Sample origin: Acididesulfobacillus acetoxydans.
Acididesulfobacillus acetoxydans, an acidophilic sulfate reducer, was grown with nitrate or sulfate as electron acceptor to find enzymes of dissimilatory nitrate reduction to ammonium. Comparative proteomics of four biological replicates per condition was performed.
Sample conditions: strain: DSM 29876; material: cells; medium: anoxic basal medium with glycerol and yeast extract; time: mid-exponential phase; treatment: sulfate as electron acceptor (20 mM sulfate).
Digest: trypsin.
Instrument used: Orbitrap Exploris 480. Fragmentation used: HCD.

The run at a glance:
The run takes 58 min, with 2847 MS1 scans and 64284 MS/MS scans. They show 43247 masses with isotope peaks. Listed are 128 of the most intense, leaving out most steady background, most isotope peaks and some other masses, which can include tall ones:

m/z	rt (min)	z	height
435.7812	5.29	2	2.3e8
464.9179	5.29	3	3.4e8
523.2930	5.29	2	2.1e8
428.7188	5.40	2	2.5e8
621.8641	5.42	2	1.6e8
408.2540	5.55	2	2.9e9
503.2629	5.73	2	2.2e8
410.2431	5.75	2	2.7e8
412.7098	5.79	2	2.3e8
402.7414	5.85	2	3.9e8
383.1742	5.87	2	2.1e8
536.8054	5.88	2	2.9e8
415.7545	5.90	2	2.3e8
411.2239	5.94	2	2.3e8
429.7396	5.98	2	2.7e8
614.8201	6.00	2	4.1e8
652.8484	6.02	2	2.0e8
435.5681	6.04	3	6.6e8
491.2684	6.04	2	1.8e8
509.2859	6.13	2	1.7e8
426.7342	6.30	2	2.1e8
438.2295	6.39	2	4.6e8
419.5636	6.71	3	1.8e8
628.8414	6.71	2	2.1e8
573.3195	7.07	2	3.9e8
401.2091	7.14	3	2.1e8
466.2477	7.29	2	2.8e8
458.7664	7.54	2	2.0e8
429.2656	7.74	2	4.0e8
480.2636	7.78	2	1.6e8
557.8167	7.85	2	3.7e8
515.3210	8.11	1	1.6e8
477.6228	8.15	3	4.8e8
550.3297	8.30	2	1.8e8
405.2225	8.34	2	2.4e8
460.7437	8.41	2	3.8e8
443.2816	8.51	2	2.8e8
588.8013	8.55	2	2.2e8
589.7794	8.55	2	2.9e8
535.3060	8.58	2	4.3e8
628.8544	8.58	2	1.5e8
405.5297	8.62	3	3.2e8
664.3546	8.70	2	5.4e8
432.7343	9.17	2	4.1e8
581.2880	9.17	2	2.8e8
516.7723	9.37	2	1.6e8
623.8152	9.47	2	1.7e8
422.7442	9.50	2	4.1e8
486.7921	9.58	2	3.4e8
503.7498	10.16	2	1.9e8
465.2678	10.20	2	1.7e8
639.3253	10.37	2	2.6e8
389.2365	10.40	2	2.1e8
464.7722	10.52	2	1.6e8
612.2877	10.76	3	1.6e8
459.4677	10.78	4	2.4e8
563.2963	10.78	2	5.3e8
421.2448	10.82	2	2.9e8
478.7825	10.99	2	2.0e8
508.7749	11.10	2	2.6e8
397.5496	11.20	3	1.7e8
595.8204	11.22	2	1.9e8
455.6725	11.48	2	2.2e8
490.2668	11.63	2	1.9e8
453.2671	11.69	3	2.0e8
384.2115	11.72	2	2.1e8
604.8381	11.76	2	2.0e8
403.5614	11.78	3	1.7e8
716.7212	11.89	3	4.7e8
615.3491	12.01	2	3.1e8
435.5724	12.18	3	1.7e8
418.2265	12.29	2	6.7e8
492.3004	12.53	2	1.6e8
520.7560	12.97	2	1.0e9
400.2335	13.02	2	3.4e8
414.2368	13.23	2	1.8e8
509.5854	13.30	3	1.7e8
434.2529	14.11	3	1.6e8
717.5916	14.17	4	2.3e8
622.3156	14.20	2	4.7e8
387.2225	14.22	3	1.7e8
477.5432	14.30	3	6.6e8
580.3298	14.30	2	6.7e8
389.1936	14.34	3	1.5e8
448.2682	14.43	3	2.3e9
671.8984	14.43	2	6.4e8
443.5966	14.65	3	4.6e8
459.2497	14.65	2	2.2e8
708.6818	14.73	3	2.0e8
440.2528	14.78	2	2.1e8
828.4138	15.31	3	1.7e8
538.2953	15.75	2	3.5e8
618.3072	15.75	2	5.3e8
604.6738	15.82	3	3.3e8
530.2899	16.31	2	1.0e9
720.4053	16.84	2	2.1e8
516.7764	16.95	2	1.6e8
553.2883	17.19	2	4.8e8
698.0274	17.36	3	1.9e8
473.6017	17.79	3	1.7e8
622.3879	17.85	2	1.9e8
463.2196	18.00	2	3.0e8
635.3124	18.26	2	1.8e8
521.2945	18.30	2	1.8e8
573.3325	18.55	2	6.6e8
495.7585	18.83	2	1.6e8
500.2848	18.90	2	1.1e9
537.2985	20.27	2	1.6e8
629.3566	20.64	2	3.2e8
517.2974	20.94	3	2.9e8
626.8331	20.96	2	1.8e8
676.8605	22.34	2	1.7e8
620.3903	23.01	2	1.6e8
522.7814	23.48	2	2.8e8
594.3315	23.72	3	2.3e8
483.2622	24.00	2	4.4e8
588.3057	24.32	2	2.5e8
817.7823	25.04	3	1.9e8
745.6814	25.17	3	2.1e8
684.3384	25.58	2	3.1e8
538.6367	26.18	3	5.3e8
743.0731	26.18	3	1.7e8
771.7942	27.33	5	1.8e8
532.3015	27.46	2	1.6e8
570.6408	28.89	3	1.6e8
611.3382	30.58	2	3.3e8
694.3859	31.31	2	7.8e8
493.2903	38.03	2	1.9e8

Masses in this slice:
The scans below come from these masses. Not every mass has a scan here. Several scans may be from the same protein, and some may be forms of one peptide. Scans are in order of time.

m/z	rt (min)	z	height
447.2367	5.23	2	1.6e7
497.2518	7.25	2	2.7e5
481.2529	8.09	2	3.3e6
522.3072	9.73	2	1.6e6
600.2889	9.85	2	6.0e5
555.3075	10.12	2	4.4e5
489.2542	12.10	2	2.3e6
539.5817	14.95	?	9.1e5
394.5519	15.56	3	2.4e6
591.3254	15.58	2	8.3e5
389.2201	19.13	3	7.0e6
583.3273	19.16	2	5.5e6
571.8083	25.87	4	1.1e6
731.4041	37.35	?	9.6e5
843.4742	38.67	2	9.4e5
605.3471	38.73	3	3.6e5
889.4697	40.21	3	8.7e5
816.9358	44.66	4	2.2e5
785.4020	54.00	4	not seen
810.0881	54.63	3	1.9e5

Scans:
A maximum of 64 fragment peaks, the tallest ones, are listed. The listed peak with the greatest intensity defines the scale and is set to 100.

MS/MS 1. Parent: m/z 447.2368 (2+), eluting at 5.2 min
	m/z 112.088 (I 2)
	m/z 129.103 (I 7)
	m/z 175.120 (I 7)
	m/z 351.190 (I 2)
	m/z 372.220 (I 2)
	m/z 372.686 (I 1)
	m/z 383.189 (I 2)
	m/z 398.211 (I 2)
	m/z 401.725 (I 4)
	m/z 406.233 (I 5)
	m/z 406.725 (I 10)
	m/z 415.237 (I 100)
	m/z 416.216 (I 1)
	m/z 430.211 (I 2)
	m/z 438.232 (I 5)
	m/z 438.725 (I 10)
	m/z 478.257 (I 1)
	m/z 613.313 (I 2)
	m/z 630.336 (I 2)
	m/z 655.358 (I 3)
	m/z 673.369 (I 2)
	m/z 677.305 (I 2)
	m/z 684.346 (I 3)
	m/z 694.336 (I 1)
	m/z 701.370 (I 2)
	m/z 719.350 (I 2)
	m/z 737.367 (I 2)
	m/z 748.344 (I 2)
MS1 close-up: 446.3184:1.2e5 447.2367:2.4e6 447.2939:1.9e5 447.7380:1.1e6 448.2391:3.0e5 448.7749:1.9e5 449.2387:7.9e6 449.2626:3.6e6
Assigned peaks: {"175.120": "y1 +R", "478.257": "y3 +M[Oxidation]R", "694.336": "y5 +SE", "383.189": "y6++ +A", "416.216": "b4", "719.350": "b6 +M[Oxidation]R", "630.336": "y5-CH4SO", "677.305": "y5-NH3", "701.370": "y6-CH4SO", "748.344": "y6-NH3", "351.190": "y6-CH4SO++", "655.358": "b6-CH4SO", "415.237": "precursor-CH4SO++", "438.232": "precursor-H2O++", "438.725": "precursor-NH3++", "112.088": "immonium R-NH3"}
Putative peptide: KASEM[Oxidation]RR
ID confidence: 99%
Source protein: Cupin 2 conserved barrel domain protein (DEACI_2467, A0A8S0W3L0)

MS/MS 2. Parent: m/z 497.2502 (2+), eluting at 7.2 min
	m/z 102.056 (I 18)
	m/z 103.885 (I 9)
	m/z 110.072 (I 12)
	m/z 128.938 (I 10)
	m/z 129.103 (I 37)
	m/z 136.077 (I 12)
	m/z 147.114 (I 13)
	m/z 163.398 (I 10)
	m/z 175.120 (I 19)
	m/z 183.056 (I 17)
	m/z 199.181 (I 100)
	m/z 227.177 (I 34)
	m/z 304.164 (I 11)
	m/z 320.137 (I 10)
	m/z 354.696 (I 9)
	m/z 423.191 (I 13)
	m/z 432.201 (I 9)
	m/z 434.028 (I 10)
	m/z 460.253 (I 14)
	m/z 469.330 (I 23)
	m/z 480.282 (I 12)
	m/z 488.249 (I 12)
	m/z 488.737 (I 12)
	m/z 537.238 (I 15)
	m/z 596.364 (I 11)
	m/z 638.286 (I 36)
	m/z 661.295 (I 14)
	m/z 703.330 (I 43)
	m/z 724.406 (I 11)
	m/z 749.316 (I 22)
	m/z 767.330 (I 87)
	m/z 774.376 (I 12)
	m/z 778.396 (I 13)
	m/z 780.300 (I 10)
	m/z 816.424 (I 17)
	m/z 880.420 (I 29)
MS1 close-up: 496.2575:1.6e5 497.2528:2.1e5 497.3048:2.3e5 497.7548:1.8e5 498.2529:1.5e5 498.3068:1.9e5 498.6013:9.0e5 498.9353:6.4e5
Assigned peaks: {"147.114": "y1 +K", "423.191": "y3 +M[Oxidation]E", "537.238": "y4 +N", "638.286": "y5 +T", "767.330": "y6 +E", "880.420": "y7 +L", "227.177": "b2 +LL", "129.103": "y1-H2O", "703.330": "y6-CH4SO", "749.316": "y6-H2O", "432.201": "y7-NH3++", "199.181": "a2", "488.249": "precursor-H2O++", "488.737": "precursor-NH3++", "102.056": "immonium E"}
Putative peptide: LLETNM[Oxidation]EK
ID confidence: 99%
Source protein: Threonine aldolase (DEACI_2812, A0A8S0W994)

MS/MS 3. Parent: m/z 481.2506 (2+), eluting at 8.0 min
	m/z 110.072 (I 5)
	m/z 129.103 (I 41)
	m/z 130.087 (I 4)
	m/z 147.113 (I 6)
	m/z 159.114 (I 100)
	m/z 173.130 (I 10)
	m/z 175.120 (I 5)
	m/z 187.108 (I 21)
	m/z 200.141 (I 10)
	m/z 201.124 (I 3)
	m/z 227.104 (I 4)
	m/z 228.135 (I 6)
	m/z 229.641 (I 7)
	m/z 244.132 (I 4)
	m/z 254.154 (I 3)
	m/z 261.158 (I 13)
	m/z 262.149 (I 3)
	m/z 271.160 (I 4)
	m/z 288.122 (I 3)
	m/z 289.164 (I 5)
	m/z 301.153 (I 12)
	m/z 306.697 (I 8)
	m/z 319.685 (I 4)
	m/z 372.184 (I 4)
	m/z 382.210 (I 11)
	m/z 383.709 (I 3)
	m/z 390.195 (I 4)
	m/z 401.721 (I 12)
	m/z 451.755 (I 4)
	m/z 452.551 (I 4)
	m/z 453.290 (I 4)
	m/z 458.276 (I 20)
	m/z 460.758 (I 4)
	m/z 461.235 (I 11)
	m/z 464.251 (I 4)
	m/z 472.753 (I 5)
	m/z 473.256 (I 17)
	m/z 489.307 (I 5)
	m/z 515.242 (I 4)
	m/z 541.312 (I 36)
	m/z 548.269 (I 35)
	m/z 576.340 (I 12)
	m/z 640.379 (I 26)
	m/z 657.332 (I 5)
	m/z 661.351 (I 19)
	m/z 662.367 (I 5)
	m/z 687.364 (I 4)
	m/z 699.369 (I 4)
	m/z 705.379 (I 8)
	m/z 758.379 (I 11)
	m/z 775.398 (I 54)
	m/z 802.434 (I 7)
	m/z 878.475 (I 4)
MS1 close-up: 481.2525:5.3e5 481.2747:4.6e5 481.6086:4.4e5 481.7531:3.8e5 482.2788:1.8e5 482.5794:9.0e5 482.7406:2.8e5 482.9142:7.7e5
Assigned peaks: {"147.113": "y1 +K", "261.158": "y2 +N", "390.195": "y3 +E", "461.235": "y4 +A", "548.269": "y5 +S", "661.351": "y6 +L", "775.398": "y7 +N", "187.108": "b2 +SV", "301.153": "b3 +N", "129.103": "y1-H2O", "130.087": "y1-NH3", "244.132": "y2-NH3", "372.184": "y3-H2O", "758.379": "y7-NH3", "159.114": "a2", "173.130": "int(LS-CO)", "200.141": "int(NL-CO)", "201.124": "int(LS)", "228.135": "int(NL)", "288.122": "int(SAE)"}
Putative peptide: SVNLSAENK
ID confidence: 90%
Source protein: Large ribosomal subunit protein uL23 (rplW, A0A8S0VVV5)
Probable co-eluting peptide: IVRGDVPESVKDK, 3+, precursor 481.27. Ions: y4 489.307, b5 541.312, y5 576.340, b6 640.379, y6 705.379, y7 802.434

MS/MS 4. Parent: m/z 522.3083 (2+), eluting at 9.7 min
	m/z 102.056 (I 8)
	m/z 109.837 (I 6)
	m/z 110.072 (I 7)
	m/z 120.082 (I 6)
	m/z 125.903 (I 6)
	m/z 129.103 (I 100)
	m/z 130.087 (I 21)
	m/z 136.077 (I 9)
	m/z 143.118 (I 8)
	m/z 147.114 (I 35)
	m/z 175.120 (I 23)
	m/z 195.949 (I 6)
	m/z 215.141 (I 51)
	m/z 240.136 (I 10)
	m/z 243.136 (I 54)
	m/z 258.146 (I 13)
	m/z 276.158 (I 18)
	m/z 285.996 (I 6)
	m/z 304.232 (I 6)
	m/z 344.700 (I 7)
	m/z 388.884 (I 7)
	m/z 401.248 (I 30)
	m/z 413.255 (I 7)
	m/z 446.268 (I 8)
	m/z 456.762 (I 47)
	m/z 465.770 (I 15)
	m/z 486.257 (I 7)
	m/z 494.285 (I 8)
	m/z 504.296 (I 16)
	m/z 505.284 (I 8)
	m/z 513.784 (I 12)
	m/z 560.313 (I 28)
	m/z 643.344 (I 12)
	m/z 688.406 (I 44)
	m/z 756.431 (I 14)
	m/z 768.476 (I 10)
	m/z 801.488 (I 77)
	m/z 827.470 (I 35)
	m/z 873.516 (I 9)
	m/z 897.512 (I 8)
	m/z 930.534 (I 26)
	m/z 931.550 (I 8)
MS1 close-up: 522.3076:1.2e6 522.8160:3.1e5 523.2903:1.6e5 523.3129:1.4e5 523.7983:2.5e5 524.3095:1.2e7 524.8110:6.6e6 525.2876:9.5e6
Assigned peaks: {"147.114": "y1 +K", "276.158": "y2 +E", "446.268": "y4 +AV", "560.313": "y5 +N", "688.406": "y6 +K", "801.488": "y7 +I", "401.248": "y7++", "930.534": "y8 +E", "465.770": "y8++", "243.136": "b2 +IE", "768.476": "b7", "897.512": "b8 +E", "129.103": "y1-H2O", "130.087": "y1-NH3", "258.146": "y2-H2O", "456.762": "y8-H2O++", "215.141": "a2", "413.255": "int(KNAV)", "102.056": "immonium E"}
Putative peptide: IEIKNAVEK
ID confidence: 90%
Source protein: Large ribosomal subunit protein uL23 (rplW, A0A8S0VVV5)

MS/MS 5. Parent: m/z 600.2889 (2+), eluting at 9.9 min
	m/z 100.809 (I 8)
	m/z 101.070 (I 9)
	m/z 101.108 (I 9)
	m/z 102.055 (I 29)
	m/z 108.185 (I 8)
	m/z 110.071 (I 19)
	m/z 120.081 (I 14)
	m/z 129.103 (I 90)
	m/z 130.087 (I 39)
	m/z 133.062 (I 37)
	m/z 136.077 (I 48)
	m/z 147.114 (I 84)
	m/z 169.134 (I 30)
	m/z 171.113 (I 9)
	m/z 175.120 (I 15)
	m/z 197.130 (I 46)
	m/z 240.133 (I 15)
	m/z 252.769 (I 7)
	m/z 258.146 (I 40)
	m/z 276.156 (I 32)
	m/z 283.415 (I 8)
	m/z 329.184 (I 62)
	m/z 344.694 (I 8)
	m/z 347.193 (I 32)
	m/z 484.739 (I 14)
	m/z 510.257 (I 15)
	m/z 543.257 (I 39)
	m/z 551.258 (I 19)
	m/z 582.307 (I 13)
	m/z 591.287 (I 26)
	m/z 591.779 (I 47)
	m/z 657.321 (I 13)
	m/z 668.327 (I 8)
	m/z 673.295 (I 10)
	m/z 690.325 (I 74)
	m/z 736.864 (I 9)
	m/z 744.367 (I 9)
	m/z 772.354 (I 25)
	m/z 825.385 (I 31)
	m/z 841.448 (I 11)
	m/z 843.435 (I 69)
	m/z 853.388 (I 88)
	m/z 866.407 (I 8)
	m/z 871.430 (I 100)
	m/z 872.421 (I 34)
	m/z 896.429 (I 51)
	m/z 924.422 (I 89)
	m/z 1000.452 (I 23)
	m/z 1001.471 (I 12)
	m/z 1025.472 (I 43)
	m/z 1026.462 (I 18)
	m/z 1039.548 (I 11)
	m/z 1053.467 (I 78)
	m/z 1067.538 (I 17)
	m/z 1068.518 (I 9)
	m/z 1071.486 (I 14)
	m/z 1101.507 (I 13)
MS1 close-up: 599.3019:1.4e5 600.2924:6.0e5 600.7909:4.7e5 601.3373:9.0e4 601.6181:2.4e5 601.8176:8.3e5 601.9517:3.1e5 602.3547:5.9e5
Assigned peaks: {"147.114": "y1 +K", "276.156": "y2 +E", "347.193": "y3 +A", "510.257": "y4 +Y", "657.321": "y5 +F", "543.257": "b4", "690.325": "b5 +F", "853.388": "b6 +Y", "924.422": "b7 +A", "1053.467": "b8 +E", "129.103": "y1-H2O", "130.087": "y1-NH3", "258.146": "y2-H2O", "329.184": "y3-H2O", "896.429": "y7-H2O", "1025.472": "y8-H2O", "673.295": "b5-NH3", "591.287": "precursor-H2O++", "591.779": "precursor-NH3++", "101.070": "immonium Q", "101.108": "immonium K", "102.055": "immonium E", "120.081": "immonium F", "136.077": "immonium Y"}
Putative peptide: REQEFYAEK
ID confidence: 99%
Source protein: CxxC-x17-CxxC domain protein (DEACI_1344, A0A8S0XBB4)

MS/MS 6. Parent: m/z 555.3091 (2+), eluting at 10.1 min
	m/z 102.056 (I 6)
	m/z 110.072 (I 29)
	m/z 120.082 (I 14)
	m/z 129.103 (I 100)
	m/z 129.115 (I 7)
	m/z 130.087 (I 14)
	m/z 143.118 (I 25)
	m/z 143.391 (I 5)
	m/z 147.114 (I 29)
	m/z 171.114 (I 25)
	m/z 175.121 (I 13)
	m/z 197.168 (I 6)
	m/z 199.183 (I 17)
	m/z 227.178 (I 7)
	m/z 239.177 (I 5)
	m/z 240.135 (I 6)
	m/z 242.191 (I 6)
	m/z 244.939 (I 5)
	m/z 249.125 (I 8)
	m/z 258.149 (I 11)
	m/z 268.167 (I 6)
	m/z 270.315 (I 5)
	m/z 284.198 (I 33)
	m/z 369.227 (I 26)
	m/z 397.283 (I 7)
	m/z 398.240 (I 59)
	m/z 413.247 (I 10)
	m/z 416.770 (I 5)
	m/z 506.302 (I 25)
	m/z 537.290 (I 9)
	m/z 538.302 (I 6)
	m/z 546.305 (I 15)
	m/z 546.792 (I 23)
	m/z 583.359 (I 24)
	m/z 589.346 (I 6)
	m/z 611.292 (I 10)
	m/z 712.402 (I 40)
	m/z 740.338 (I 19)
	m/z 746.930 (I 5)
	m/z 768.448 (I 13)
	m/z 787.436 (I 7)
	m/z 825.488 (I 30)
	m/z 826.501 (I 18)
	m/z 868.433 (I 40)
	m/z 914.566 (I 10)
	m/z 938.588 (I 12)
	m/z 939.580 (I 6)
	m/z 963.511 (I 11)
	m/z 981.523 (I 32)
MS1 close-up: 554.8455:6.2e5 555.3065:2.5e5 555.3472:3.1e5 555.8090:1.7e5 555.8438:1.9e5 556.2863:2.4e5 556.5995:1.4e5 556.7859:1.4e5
Assigned peaks: {"147.114": "y1 +K", "611.292": "y5", "740.338": "y6 +E", "868.433": "y7 +K", "981.523": "y8 +L", "242.191": "b2 +KL", "963.511": "b8", "129.103": "y1-H2O", "130.087": "y1-NH3", "258.149": "y2-H2O", "546.305": "precursor-H2O++", "546.792": "precursor-NH3++", "102.056": "immonium E", "120.082": "immonium F"}
Putative peptide: KLKEGFMEK
ID confidence: 99%
Source protein: Threonine aldolase (DEACI_2812, A0A8S0W994)
Probable co-eluting peptide: AVIIEGKPPGK, 2+, precursor 554.85. Ions: b2 171.114, b3 284.198, b4 397.283, y6 583.359, y8 825.488

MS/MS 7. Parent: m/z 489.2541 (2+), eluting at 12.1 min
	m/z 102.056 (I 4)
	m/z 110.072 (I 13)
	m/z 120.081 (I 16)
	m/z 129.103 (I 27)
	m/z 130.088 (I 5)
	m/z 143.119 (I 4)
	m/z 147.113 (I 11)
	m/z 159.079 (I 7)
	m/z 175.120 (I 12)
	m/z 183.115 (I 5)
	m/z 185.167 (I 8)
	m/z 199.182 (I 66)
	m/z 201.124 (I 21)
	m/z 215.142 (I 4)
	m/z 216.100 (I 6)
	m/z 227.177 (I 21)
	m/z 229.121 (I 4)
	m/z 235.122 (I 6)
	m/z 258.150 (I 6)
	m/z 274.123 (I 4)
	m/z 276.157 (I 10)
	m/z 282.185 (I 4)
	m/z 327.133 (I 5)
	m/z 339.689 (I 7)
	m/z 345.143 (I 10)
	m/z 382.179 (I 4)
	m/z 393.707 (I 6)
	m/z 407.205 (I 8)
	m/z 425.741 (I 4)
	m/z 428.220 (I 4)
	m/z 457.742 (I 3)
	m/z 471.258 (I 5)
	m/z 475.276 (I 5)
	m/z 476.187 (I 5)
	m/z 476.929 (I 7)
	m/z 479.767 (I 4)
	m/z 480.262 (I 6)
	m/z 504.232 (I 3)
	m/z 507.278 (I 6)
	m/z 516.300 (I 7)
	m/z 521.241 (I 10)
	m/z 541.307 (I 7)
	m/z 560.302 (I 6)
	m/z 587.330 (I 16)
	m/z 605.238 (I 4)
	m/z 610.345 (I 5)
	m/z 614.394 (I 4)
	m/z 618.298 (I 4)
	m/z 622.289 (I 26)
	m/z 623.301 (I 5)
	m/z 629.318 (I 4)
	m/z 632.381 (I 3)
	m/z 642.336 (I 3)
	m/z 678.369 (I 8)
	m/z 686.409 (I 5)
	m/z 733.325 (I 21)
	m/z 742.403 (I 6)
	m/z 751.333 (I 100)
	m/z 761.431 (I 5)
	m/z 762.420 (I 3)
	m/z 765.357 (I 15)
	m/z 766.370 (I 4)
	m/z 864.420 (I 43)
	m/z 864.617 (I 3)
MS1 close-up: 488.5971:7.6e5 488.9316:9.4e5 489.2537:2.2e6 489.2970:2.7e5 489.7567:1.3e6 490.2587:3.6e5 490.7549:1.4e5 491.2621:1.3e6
Relative to scan 2, this peptide measures about 15.99 Da lighter. The peaks in common include scan 2's b2 and y1. Moved by the same mass: scan 2's y4 to 521.241, y5 to 622.289, y6 to 751.333, y7 to 864.420.
Assigned peaks: {"147.113": "y1 +K", "276.157": "y2 +E", "521.241": "y4 +NM", "622.289": "y5 +T", "751.333": "y6 +E", "864.420": "y7 +L", "227.177": "b2 +LL", "129.103": "y1-H2O", "130.088": "y1-NH3", "733.325": "y6-H2O", "199.182": "a2", "216.100": "int(TN)", "327.133": "int(ETN-H2O)", "345.143": "int(ETN)", "476.187": "int(ETNM)", "102.056": "immonium E"}
Putative peptide: LLETNMEK
ID confidence: 99%
Source protein: Threonine aldolase (DEACI_2812, A0A8S0W994)

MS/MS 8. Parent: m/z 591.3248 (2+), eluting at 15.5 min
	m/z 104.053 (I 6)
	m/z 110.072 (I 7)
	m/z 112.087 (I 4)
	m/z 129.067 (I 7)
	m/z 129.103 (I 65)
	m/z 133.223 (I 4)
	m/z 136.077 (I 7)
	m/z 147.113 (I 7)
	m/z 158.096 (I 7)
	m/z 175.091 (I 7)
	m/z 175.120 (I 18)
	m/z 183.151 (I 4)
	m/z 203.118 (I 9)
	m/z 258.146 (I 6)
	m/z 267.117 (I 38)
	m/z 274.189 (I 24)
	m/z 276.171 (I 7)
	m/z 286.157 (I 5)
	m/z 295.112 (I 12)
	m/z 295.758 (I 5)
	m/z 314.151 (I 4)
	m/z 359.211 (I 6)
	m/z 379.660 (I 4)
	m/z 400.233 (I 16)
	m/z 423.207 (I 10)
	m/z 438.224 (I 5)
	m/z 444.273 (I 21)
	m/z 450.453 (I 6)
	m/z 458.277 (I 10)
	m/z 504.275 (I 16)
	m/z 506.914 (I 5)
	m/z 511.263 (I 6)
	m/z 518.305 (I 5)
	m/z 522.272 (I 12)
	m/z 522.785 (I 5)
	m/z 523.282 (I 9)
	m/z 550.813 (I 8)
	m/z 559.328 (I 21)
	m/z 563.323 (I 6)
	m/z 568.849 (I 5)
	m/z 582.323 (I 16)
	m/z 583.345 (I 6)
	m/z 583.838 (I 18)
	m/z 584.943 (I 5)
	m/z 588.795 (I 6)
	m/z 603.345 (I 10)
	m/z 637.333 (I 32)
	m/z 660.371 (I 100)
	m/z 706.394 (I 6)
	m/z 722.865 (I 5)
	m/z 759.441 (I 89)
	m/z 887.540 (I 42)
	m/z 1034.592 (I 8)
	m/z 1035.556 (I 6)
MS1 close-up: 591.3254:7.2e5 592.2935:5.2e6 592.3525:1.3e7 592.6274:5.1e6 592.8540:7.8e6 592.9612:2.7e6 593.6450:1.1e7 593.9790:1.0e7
Assigned peaks: {"175.120": "y1 +R", "274.189": "y2 +V", "504.275": "y4 +TE", "603.345": "y5 +V", "660.371": "y6 +G", "759.441": "y7 +V", "887.540": "y8 +K", "444.273": "y8++", "1034.592": "y9 +F", "295.112": "b2 +M[Oxidation]F", "423.207": "b3 +K", "522.272": "b4 +V", "158.096": "y1-NH3", "359.211": "b3-CH4SO", "458.277": "b4-CH4SO", "267.117": "a2", "559.328": "precursor-CH4SO++", "582.323": "precursor-H2O++", "258.146": "int(GVT)", "276.171": "int(FK)", "104.053": "immonium M", "112.087": "immonium R-NH3"}
Putative peptide: M[Oxidation]FKVGVTEVR
ID confidence: 99%
Source protein: Large ribosomal subunit protein uL23 (rplW, A0A8S0VVV5)

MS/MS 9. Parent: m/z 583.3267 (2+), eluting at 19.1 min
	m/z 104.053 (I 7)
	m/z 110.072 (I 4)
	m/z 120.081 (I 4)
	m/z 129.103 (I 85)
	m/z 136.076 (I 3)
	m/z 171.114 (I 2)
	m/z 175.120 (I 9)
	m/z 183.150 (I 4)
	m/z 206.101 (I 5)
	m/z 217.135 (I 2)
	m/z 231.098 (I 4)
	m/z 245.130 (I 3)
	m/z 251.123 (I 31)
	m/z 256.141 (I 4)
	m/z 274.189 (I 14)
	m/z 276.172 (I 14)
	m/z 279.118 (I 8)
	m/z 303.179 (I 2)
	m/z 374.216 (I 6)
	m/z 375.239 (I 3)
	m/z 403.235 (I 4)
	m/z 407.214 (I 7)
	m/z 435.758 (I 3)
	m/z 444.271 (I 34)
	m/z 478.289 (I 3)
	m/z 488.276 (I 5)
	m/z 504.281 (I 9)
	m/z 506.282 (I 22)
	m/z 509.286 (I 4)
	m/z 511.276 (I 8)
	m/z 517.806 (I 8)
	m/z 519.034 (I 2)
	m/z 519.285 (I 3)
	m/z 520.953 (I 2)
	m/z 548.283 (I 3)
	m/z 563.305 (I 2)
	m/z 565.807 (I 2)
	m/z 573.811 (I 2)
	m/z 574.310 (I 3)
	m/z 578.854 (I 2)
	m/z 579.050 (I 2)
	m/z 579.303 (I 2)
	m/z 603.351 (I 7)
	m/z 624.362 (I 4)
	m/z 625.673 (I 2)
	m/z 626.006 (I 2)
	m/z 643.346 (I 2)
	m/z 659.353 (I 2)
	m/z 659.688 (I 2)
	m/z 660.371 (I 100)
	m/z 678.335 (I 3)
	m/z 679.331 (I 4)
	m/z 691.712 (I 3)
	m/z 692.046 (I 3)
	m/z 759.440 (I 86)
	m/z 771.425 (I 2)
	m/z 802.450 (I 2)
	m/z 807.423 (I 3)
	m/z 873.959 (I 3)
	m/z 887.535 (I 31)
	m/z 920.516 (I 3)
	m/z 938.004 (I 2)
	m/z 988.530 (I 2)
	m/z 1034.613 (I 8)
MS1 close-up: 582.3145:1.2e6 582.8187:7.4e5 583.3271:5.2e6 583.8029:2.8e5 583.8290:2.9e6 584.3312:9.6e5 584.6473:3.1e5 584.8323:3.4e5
Relative to scan 8, the neutral mass is about 16.00 Da lighter. The peaks in common include scan 8's y2, y4, y5, y6, y7, y8, y8++ and y9. Shifted by that mass: that scan's b2 to 279.118, b3 to 407.214, b4 to 506.282.
Assigned peaks: {"175.120": "y1 +R", "274.189": "y2 +V", "403.235": "y3 +E", "504.281": "y4 +T", "603.351": "y5 +V", "660.371": "y6 +G", "759.440": "y7 +V", "887.535": "y8 +K", "444.271": "y8++", "1034.613": "y9 +F", "517.806": "y9++", "279.118": "b2 +MF", "407.214": "b3 +K", "506.282": "b4 +V", "563.305": "b5 +G", "643.346": "y6-NH3", "435.758": "y8-NH3++", "488.276": "b4-H2O", "251.123": "a2", "478.289": "a4", "231.098": "int(TE)", "276.172": "int(FK)", "375.239": "int(FKV)", "104.053": "immonium M", "120.081": "immonium F"}
Putative peptide: MFKVGVTEVR
ID confidence: 99%
Source protein: Large ribosomal subunit protein uL23 (rplW, A0A8S0VVV5)

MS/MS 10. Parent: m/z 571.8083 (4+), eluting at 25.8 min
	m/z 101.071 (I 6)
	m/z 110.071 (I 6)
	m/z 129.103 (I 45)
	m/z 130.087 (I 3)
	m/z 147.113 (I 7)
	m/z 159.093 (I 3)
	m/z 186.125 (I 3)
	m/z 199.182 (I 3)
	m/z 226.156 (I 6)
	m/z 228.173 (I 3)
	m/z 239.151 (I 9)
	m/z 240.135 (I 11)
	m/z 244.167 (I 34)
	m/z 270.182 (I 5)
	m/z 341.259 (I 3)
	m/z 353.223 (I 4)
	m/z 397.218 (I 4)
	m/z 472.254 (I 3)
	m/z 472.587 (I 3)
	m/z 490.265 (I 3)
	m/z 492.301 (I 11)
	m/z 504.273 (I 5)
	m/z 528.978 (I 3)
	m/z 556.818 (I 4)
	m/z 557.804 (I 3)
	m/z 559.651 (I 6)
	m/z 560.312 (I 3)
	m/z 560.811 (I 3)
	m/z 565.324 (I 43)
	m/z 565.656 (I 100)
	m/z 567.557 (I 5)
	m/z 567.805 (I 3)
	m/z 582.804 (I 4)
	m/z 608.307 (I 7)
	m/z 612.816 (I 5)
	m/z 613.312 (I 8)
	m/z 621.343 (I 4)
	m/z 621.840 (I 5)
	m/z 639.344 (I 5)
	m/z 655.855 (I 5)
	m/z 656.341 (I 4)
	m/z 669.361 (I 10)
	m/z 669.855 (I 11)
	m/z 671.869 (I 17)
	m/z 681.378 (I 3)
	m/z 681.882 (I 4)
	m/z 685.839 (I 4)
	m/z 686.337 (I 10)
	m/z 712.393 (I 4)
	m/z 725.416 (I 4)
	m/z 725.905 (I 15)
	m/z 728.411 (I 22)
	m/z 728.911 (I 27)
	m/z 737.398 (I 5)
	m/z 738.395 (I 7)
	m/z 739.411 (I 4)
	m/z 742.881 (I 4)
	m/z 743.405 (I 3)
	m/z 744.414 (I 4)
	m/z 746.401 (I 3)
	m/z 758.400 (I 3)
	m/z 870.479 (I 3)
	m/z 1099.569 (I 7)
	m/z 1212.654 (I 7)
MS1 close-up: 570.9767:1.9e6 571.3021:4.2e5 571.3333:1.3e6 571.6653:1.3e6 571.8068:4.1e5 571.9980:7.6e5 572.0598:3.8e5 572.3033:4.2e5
Assigned peaks: {"147.113": "y1 +K", "608.307": "y6", "397.218": "y8++ +GK", "582.804": "y11++ +LEE", "639.344": "y12++ +I", "472.254": "y13+++ +H", "758.400": "y14++ +T", "681.378": "y19+++", "656.341": "b7", "870.479": "b9 +IT", "504.273": "b10++ +H", "560.811": "b11++ +I", "681.882": "b13++ +LE", "746.401": "b14++ +E", "559.651": "b16+++ +GK", "129.103": "y1-H2O", "130.087": "y1-NH3", "186.125": "y2-H2O", "737.398": "b14-H2O++", "567.557": "precursor-NH3++++", "101.071": "immonium Q", "110.071": "immonium H", "472.587": "y13+++ iso1", "567.805": "precursor-NH3++++ iso1"}
Putative peptide: GGQGKVEITHILEEGKGEFAGK
ID confidence: 90%
Source protein: Cupin 2 conserved barrel domain protein (DEACI_2467, A0A8S0W3L0)

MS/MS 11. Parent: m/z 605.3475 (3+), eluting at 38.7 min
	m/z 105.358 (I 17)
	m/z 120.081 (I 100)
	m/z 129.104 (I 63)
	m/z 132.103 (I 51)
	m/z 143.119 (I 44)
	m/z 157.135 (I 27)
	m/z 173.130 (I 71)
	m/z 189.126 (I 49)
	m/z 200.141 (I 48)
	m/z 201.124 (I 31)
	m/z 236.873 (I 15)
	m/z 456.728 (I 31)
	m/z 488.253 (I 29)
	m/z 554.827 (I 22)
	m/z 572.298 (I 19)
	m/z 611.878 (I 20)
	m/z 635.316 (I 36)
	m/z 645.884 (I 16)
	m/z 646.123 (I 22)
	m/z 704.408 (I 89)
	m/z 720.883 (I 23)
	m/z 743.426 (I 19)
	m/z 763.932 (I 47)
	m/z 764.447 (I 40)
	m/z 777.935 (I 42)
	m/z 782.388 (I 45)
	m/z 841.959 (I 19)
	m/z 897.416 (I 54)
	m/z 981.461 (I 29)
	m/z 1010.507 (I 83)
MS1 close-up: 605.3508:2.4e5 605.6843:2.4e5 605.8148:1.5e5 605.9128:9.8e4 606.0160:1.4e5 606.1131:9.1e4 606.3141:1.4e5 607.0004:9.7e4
Assigned peaks: {"132.103": "y1 +L", "189.126": "y2 +G", "200.141": "b2 +KA", "554.827": "b11++", "704.408": "b14++ +IEG", "777.935": "b15++ +F", "841.959": "b17++ +AG", "120.081": "immonium F"}
Putative peptide: KAVVTLRPGDAIEGFAGL
ID confidence: 90%
Source protein: Large ribosomal subunit protein uL23 (rplW, A0A8S0VVV5)
Probable co-eluting peptide: SILDFFPESR, 2+, precursor 605.81. Ions: b2 201.124, y4 488.253, y5 635.316, y6 782.388, y7 897.416, y8 1010.507

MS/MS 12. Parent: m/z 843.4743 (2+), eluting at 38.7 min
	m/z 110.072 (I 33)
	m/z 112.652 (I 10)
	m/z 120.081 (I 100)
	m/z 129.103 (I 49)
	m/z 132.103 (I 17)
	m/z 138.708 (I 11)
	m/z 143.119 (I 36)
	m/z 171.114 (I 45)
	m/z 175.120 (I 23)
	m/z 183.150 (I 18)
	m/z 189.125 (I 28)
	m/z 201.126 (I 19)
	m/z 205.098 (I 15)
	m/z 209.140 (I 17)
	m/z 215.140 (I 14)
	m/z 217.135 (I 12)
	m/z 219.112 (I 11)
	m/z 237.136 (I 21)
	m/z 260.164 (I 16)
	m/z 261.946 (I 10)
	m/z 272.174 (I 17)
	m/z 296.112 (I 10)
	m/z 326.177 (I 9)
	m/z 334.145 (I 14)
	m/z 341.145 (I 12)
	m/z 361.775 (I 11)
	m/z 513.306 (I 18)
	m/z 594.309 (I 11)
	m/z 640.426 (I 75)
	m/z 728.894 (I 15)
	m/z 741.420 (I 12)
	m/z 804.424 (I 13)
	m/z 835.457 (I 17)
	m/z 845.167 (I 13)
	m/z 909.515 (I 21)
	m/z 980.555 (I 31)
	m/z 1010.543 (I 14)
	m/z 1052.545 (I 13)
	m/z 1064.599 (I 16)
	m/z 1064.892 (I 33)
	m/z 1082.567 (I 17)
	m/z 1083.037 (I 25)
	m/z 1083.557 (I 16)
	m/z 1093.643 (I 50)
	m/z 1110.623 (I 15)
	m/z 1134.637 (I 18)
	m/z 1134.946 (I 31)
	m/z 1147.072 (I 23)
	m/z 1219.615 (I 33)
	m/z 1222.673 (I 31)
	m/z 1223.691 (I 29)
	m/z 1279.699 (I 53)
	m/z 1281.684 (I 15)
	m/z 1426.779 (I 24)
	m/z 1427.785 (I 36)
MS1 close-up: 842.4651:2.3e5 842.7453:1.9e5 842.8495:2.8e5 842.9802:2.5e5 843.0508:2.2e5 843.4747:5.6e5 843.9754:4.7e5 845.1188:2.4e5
Assigned peaks: {"132.103": "y1 +L", "189.125": "y2 +G", "260.164": "y3 +A", "171.114": "b2 +AV", "640.426": "b6", "909.515": "b9 +PGD", "980.555": "b10 +A", "1093.643": "b11 +I", "1222.673": "b12 +E", "1279.699": "b13 +G", "1426.779": "b14 +F", "143.119": "a2", "201.126": "int(VT)", "205.098": "int(GF)", "215.140": "int(TL)", "334.145": "int(EGF)", "341.145": "int(PGDA)", "120.081": "immonium F", "1427.785": "b14 iso1"}
Putative peptide: AVVTLRPGDAIEGFAGL
ID confidence: 99%
Source protein: Large ribosomal subunit protein uL23 (rplW, A0A8S0VVV5)

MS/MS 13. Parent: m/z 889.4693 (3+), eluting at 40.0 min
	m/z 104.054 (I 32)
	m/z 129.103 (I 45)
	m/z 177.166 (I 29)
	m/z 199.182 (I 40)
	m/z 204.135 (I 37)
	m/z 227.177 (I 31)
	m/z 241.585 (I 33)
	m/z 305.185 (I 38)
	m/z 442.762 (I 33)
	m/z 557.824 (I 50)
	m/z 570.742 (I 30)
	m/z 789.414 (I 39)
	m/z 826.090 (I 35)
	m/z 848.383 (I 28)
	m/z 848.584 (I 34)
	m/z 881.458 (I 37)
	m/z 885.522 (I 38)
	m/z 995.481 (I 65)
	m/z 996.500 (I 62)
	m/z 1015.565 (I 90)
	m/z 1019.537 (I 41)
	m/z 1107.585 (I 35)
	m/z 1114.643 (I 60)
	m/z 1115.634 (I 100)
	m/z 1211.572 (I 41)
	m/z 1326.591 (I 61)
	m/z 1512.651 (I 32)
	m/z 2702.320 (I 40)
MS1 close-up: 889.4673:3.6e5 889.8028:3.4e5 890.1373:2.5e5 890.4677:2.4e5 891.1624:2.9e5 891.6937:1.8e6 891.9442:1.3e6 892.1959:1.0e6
Assigned peaks: {"204.135": "y2 +GK", "305.185": "y3 +T", "995.481": "y9", "1211.572": "y11 +SE", "1326.591": "y12 +D", "227.177": "b2 +LI", "442.762": "b8++", "1015.565": "b9 +M", "1114.643": "b10 +V", "557.824": "b10++", "129.103": "y1-H2O", "199.182": "a2", "104.054": "immonium M"}
Putative peptide: LIVKDFPAMVIIDSEGNNLYETGK
ID confidence: 90%
Source protein: Fumarate hydratase (DEACI_0124, A0A8S0W1L4)

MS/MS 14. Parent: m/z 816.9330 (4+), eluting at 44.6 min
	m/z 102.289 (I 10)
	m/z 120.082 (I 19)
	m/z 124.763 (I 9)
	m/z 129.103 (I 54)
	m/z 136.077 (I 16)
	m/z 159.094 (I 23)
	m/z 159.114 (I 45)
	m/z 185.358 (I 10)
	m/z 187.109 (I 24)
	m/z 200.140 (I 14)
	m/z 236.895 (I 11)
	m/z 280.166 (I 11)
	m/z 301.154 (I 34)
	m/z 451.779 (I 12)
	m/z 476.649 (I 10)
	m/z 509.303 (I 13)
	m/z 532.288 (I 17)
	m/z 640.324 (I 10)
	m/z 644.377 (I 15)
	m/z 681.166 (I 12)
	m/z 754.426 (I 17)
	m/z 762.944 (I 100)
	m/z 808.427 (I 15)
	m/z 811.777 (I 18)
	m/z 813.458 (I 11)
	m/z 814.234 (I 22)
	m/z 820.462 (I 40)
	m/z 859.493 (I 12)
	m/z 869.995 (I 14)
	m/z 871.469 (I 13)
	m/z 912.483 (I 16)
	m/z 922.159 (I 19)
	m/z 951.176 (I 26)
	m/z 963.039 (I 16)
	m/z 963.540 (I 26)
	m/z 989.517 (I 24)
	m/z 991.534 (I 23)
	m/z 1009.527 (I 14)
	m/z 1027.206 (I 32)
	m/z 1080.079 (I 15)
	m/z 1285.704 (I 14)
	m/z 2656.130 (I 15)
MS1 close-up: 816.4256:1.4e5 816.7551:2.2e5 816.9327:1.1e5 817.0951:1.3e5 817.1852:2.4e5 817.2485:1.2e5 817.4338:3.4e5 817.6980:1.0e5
Assigned peaks: {"762.944": "y14++", "820.462": "y15++ +D", "869.995": "y16++ +V", "963.039": "y17++ +W", "1080.079": "y19++ +SF", "922.159": "y24+++", "951.176": "y25+++ +S", "187.109": "b2 +SV", "301.154": "b3 +N", "129.103": "y1-H2O", "754.426": "y14-NH3++", "159.114": "a2", "120.082": "immonium F", "136.077": "immonium Y", "159.094": "immonium W", "963.540": "y17++ iso1"}
Putative peptide: SVNLSAENKYSFWVDPAANKIEIKNAVEK
ID confidence: 90%
Source protein: Large ribosomal subunit protein uL23 (rplW, A0A8S0VVV5)

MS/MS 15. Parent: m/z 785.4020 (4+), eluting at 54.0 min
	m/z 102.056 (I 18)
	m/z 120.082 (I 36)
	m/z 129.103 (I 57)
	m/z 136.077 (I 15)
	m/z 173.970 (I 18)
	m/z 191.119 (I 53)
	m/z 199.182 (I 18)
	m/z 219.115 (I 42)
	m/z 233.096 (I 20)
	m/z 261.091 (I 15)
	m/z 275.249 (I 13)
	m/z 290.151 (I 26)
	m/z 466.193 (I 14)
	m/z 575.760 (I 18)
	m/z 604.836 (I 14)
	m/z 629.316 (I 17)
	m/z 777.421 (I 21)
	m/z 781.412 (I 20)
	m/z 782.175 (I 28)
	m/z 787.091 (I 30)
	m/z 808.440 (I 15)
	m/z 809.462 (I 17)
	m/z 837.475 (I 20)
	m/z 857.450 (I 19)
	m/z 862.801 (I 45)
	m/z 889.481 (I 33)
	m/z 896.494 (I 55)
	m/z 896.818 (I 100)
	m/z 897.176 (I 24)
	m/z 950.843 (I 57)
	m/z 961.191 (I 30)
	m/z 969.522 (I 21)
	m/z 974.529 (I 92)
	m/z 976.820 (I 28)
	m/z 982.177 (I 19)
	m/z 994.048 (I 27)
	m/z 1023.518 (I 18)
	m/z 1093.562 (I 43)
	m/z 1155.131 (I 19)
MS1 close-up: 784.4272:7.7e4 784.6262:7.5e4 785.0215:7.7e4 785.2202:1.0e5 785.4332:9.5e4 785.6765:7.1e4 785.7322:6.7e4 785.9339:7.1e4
Assigned peaks: nothing assigned
Putative peptide: no confident match

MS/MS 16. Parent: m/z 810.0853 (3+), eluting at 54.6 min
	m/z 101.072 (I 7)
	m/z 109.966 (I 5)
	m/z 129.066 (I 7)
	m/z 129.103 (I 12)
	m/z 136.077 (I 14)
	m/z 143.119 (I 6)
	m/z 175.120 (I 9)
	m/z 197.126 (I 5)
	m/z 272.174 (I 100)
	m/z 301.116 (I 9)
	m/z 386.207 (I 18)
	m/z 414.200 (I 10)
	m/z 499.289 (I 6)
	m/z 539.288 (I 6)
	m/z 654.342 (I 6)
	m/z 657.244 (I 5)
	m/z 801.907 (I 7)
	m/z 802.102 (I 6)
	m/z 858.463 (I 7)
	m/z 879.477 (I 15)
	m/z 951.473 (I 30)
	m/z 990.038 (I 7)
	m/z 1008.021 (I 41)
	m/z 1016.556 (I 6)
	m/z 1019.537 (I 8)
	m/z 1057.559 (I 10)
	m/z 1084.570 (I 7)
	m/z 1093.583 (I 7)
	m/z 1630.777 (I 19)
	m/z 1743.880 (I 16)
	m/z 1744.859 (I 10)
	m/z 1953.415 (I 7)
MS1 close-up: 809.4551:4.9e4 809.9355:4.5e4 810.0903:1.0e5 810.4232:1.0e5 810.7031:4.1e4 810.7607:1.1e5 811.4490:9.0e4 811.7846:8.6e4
Assigned peaks: {"175.120": "y1 +R", "272.174": "y2 +P", "801.907": "y13++", "951.473": "y16++ +GEL", "1008.021": "y17++ +L", "129.066": "b2 +GA", "301.116": "b4 +DG", "414.200": "b5 +I", "1084.570": "y19-NH3++", "101.072": "a2", "386.207": "a5"}
Putative peptide: GADGILGELATQIREWTTEDPR
ID confidence: 90%
Source protein: Glucokinase (DEACI_0420, A0A8S0WLI4)

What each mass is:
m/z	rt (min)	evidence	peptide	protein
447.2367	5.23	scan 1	KASEM[Oxidation]RR	Cupin 2 conserved barrel domain protein (A0A8S0W3L0)
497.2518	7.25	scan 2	LLETNM[Oxidation]EK	Threonine aldolase (A0A8S0W994)
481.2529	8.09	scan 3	SVNLSAENK	rplW
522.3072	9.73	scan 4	IEIKNAVEK	rplW
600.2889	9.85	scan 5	REQEFYAEK	CxxC-x17-CxxC domain protein (A0A8S0XBB4)
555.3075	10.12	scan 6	KLKEGFMEK	Threonine aldolase (A0A8S0W994)
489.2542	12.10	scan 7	LLETNMEK	Threonine aldolase (A0A8S0W994)
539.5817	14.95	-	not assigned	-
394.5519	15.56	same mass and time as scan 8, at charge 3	M[Oxidation]FKVGVTEVR	rplW
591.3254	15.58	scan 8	M[Oxidation]FKVGVTEVR	rplW
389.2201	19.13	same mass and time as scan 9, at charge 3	MFKVGVTEVR	rplW
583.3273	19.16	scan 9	MFKVGVTEVR	rplW
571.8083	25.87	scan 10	GGQGKVEITHILEEGKGEFAGK	Cupin 2 conserved barrel domain protein (A0A8S0W3L0)
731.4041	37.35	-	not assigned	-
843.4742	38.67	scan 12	AVVTLRPGDAIEGFAGL	rplW
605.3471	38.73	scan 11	KAVVTLRPGDAIEGFAGL	rplW
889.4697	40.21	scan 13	LIVKDFPAMVIIDSEGNNLYETGK	Fumarate hydratase (A0A8S0W1L4)
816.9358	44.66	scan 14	SVNLSAENKYSFWVDPAANKIEIKNAVEK	rplW
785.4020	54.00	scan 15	not assigned	-
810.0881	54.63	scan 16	GADGILGELATQIREWTTEDPR	Glucokinase (A0A8S0WLI4)

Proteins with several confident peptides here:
- Scans 1 and 10: 2 peptides of Cupin 2 conserved barrel domain protein (DEACI_2467, A0A8S0W3L0). These scans cover residues 8-14 and 22-43 of its 124 residues.
- Scans 2, 6 and 7: 2 peptides of Threonine aldolase (DEACI_2812, A0A8S0W994). These scans cover residues 20-27 and 269-277 of its 341 residues.
- Scans 3, 4, 8, 9, 11, 12 and 14: 6 peptides of Large ribosomal subunit protein uL23 (rplW, A0A8S0VVV5). These scans cover residues 17-55 and 78-95 of its 95 residues.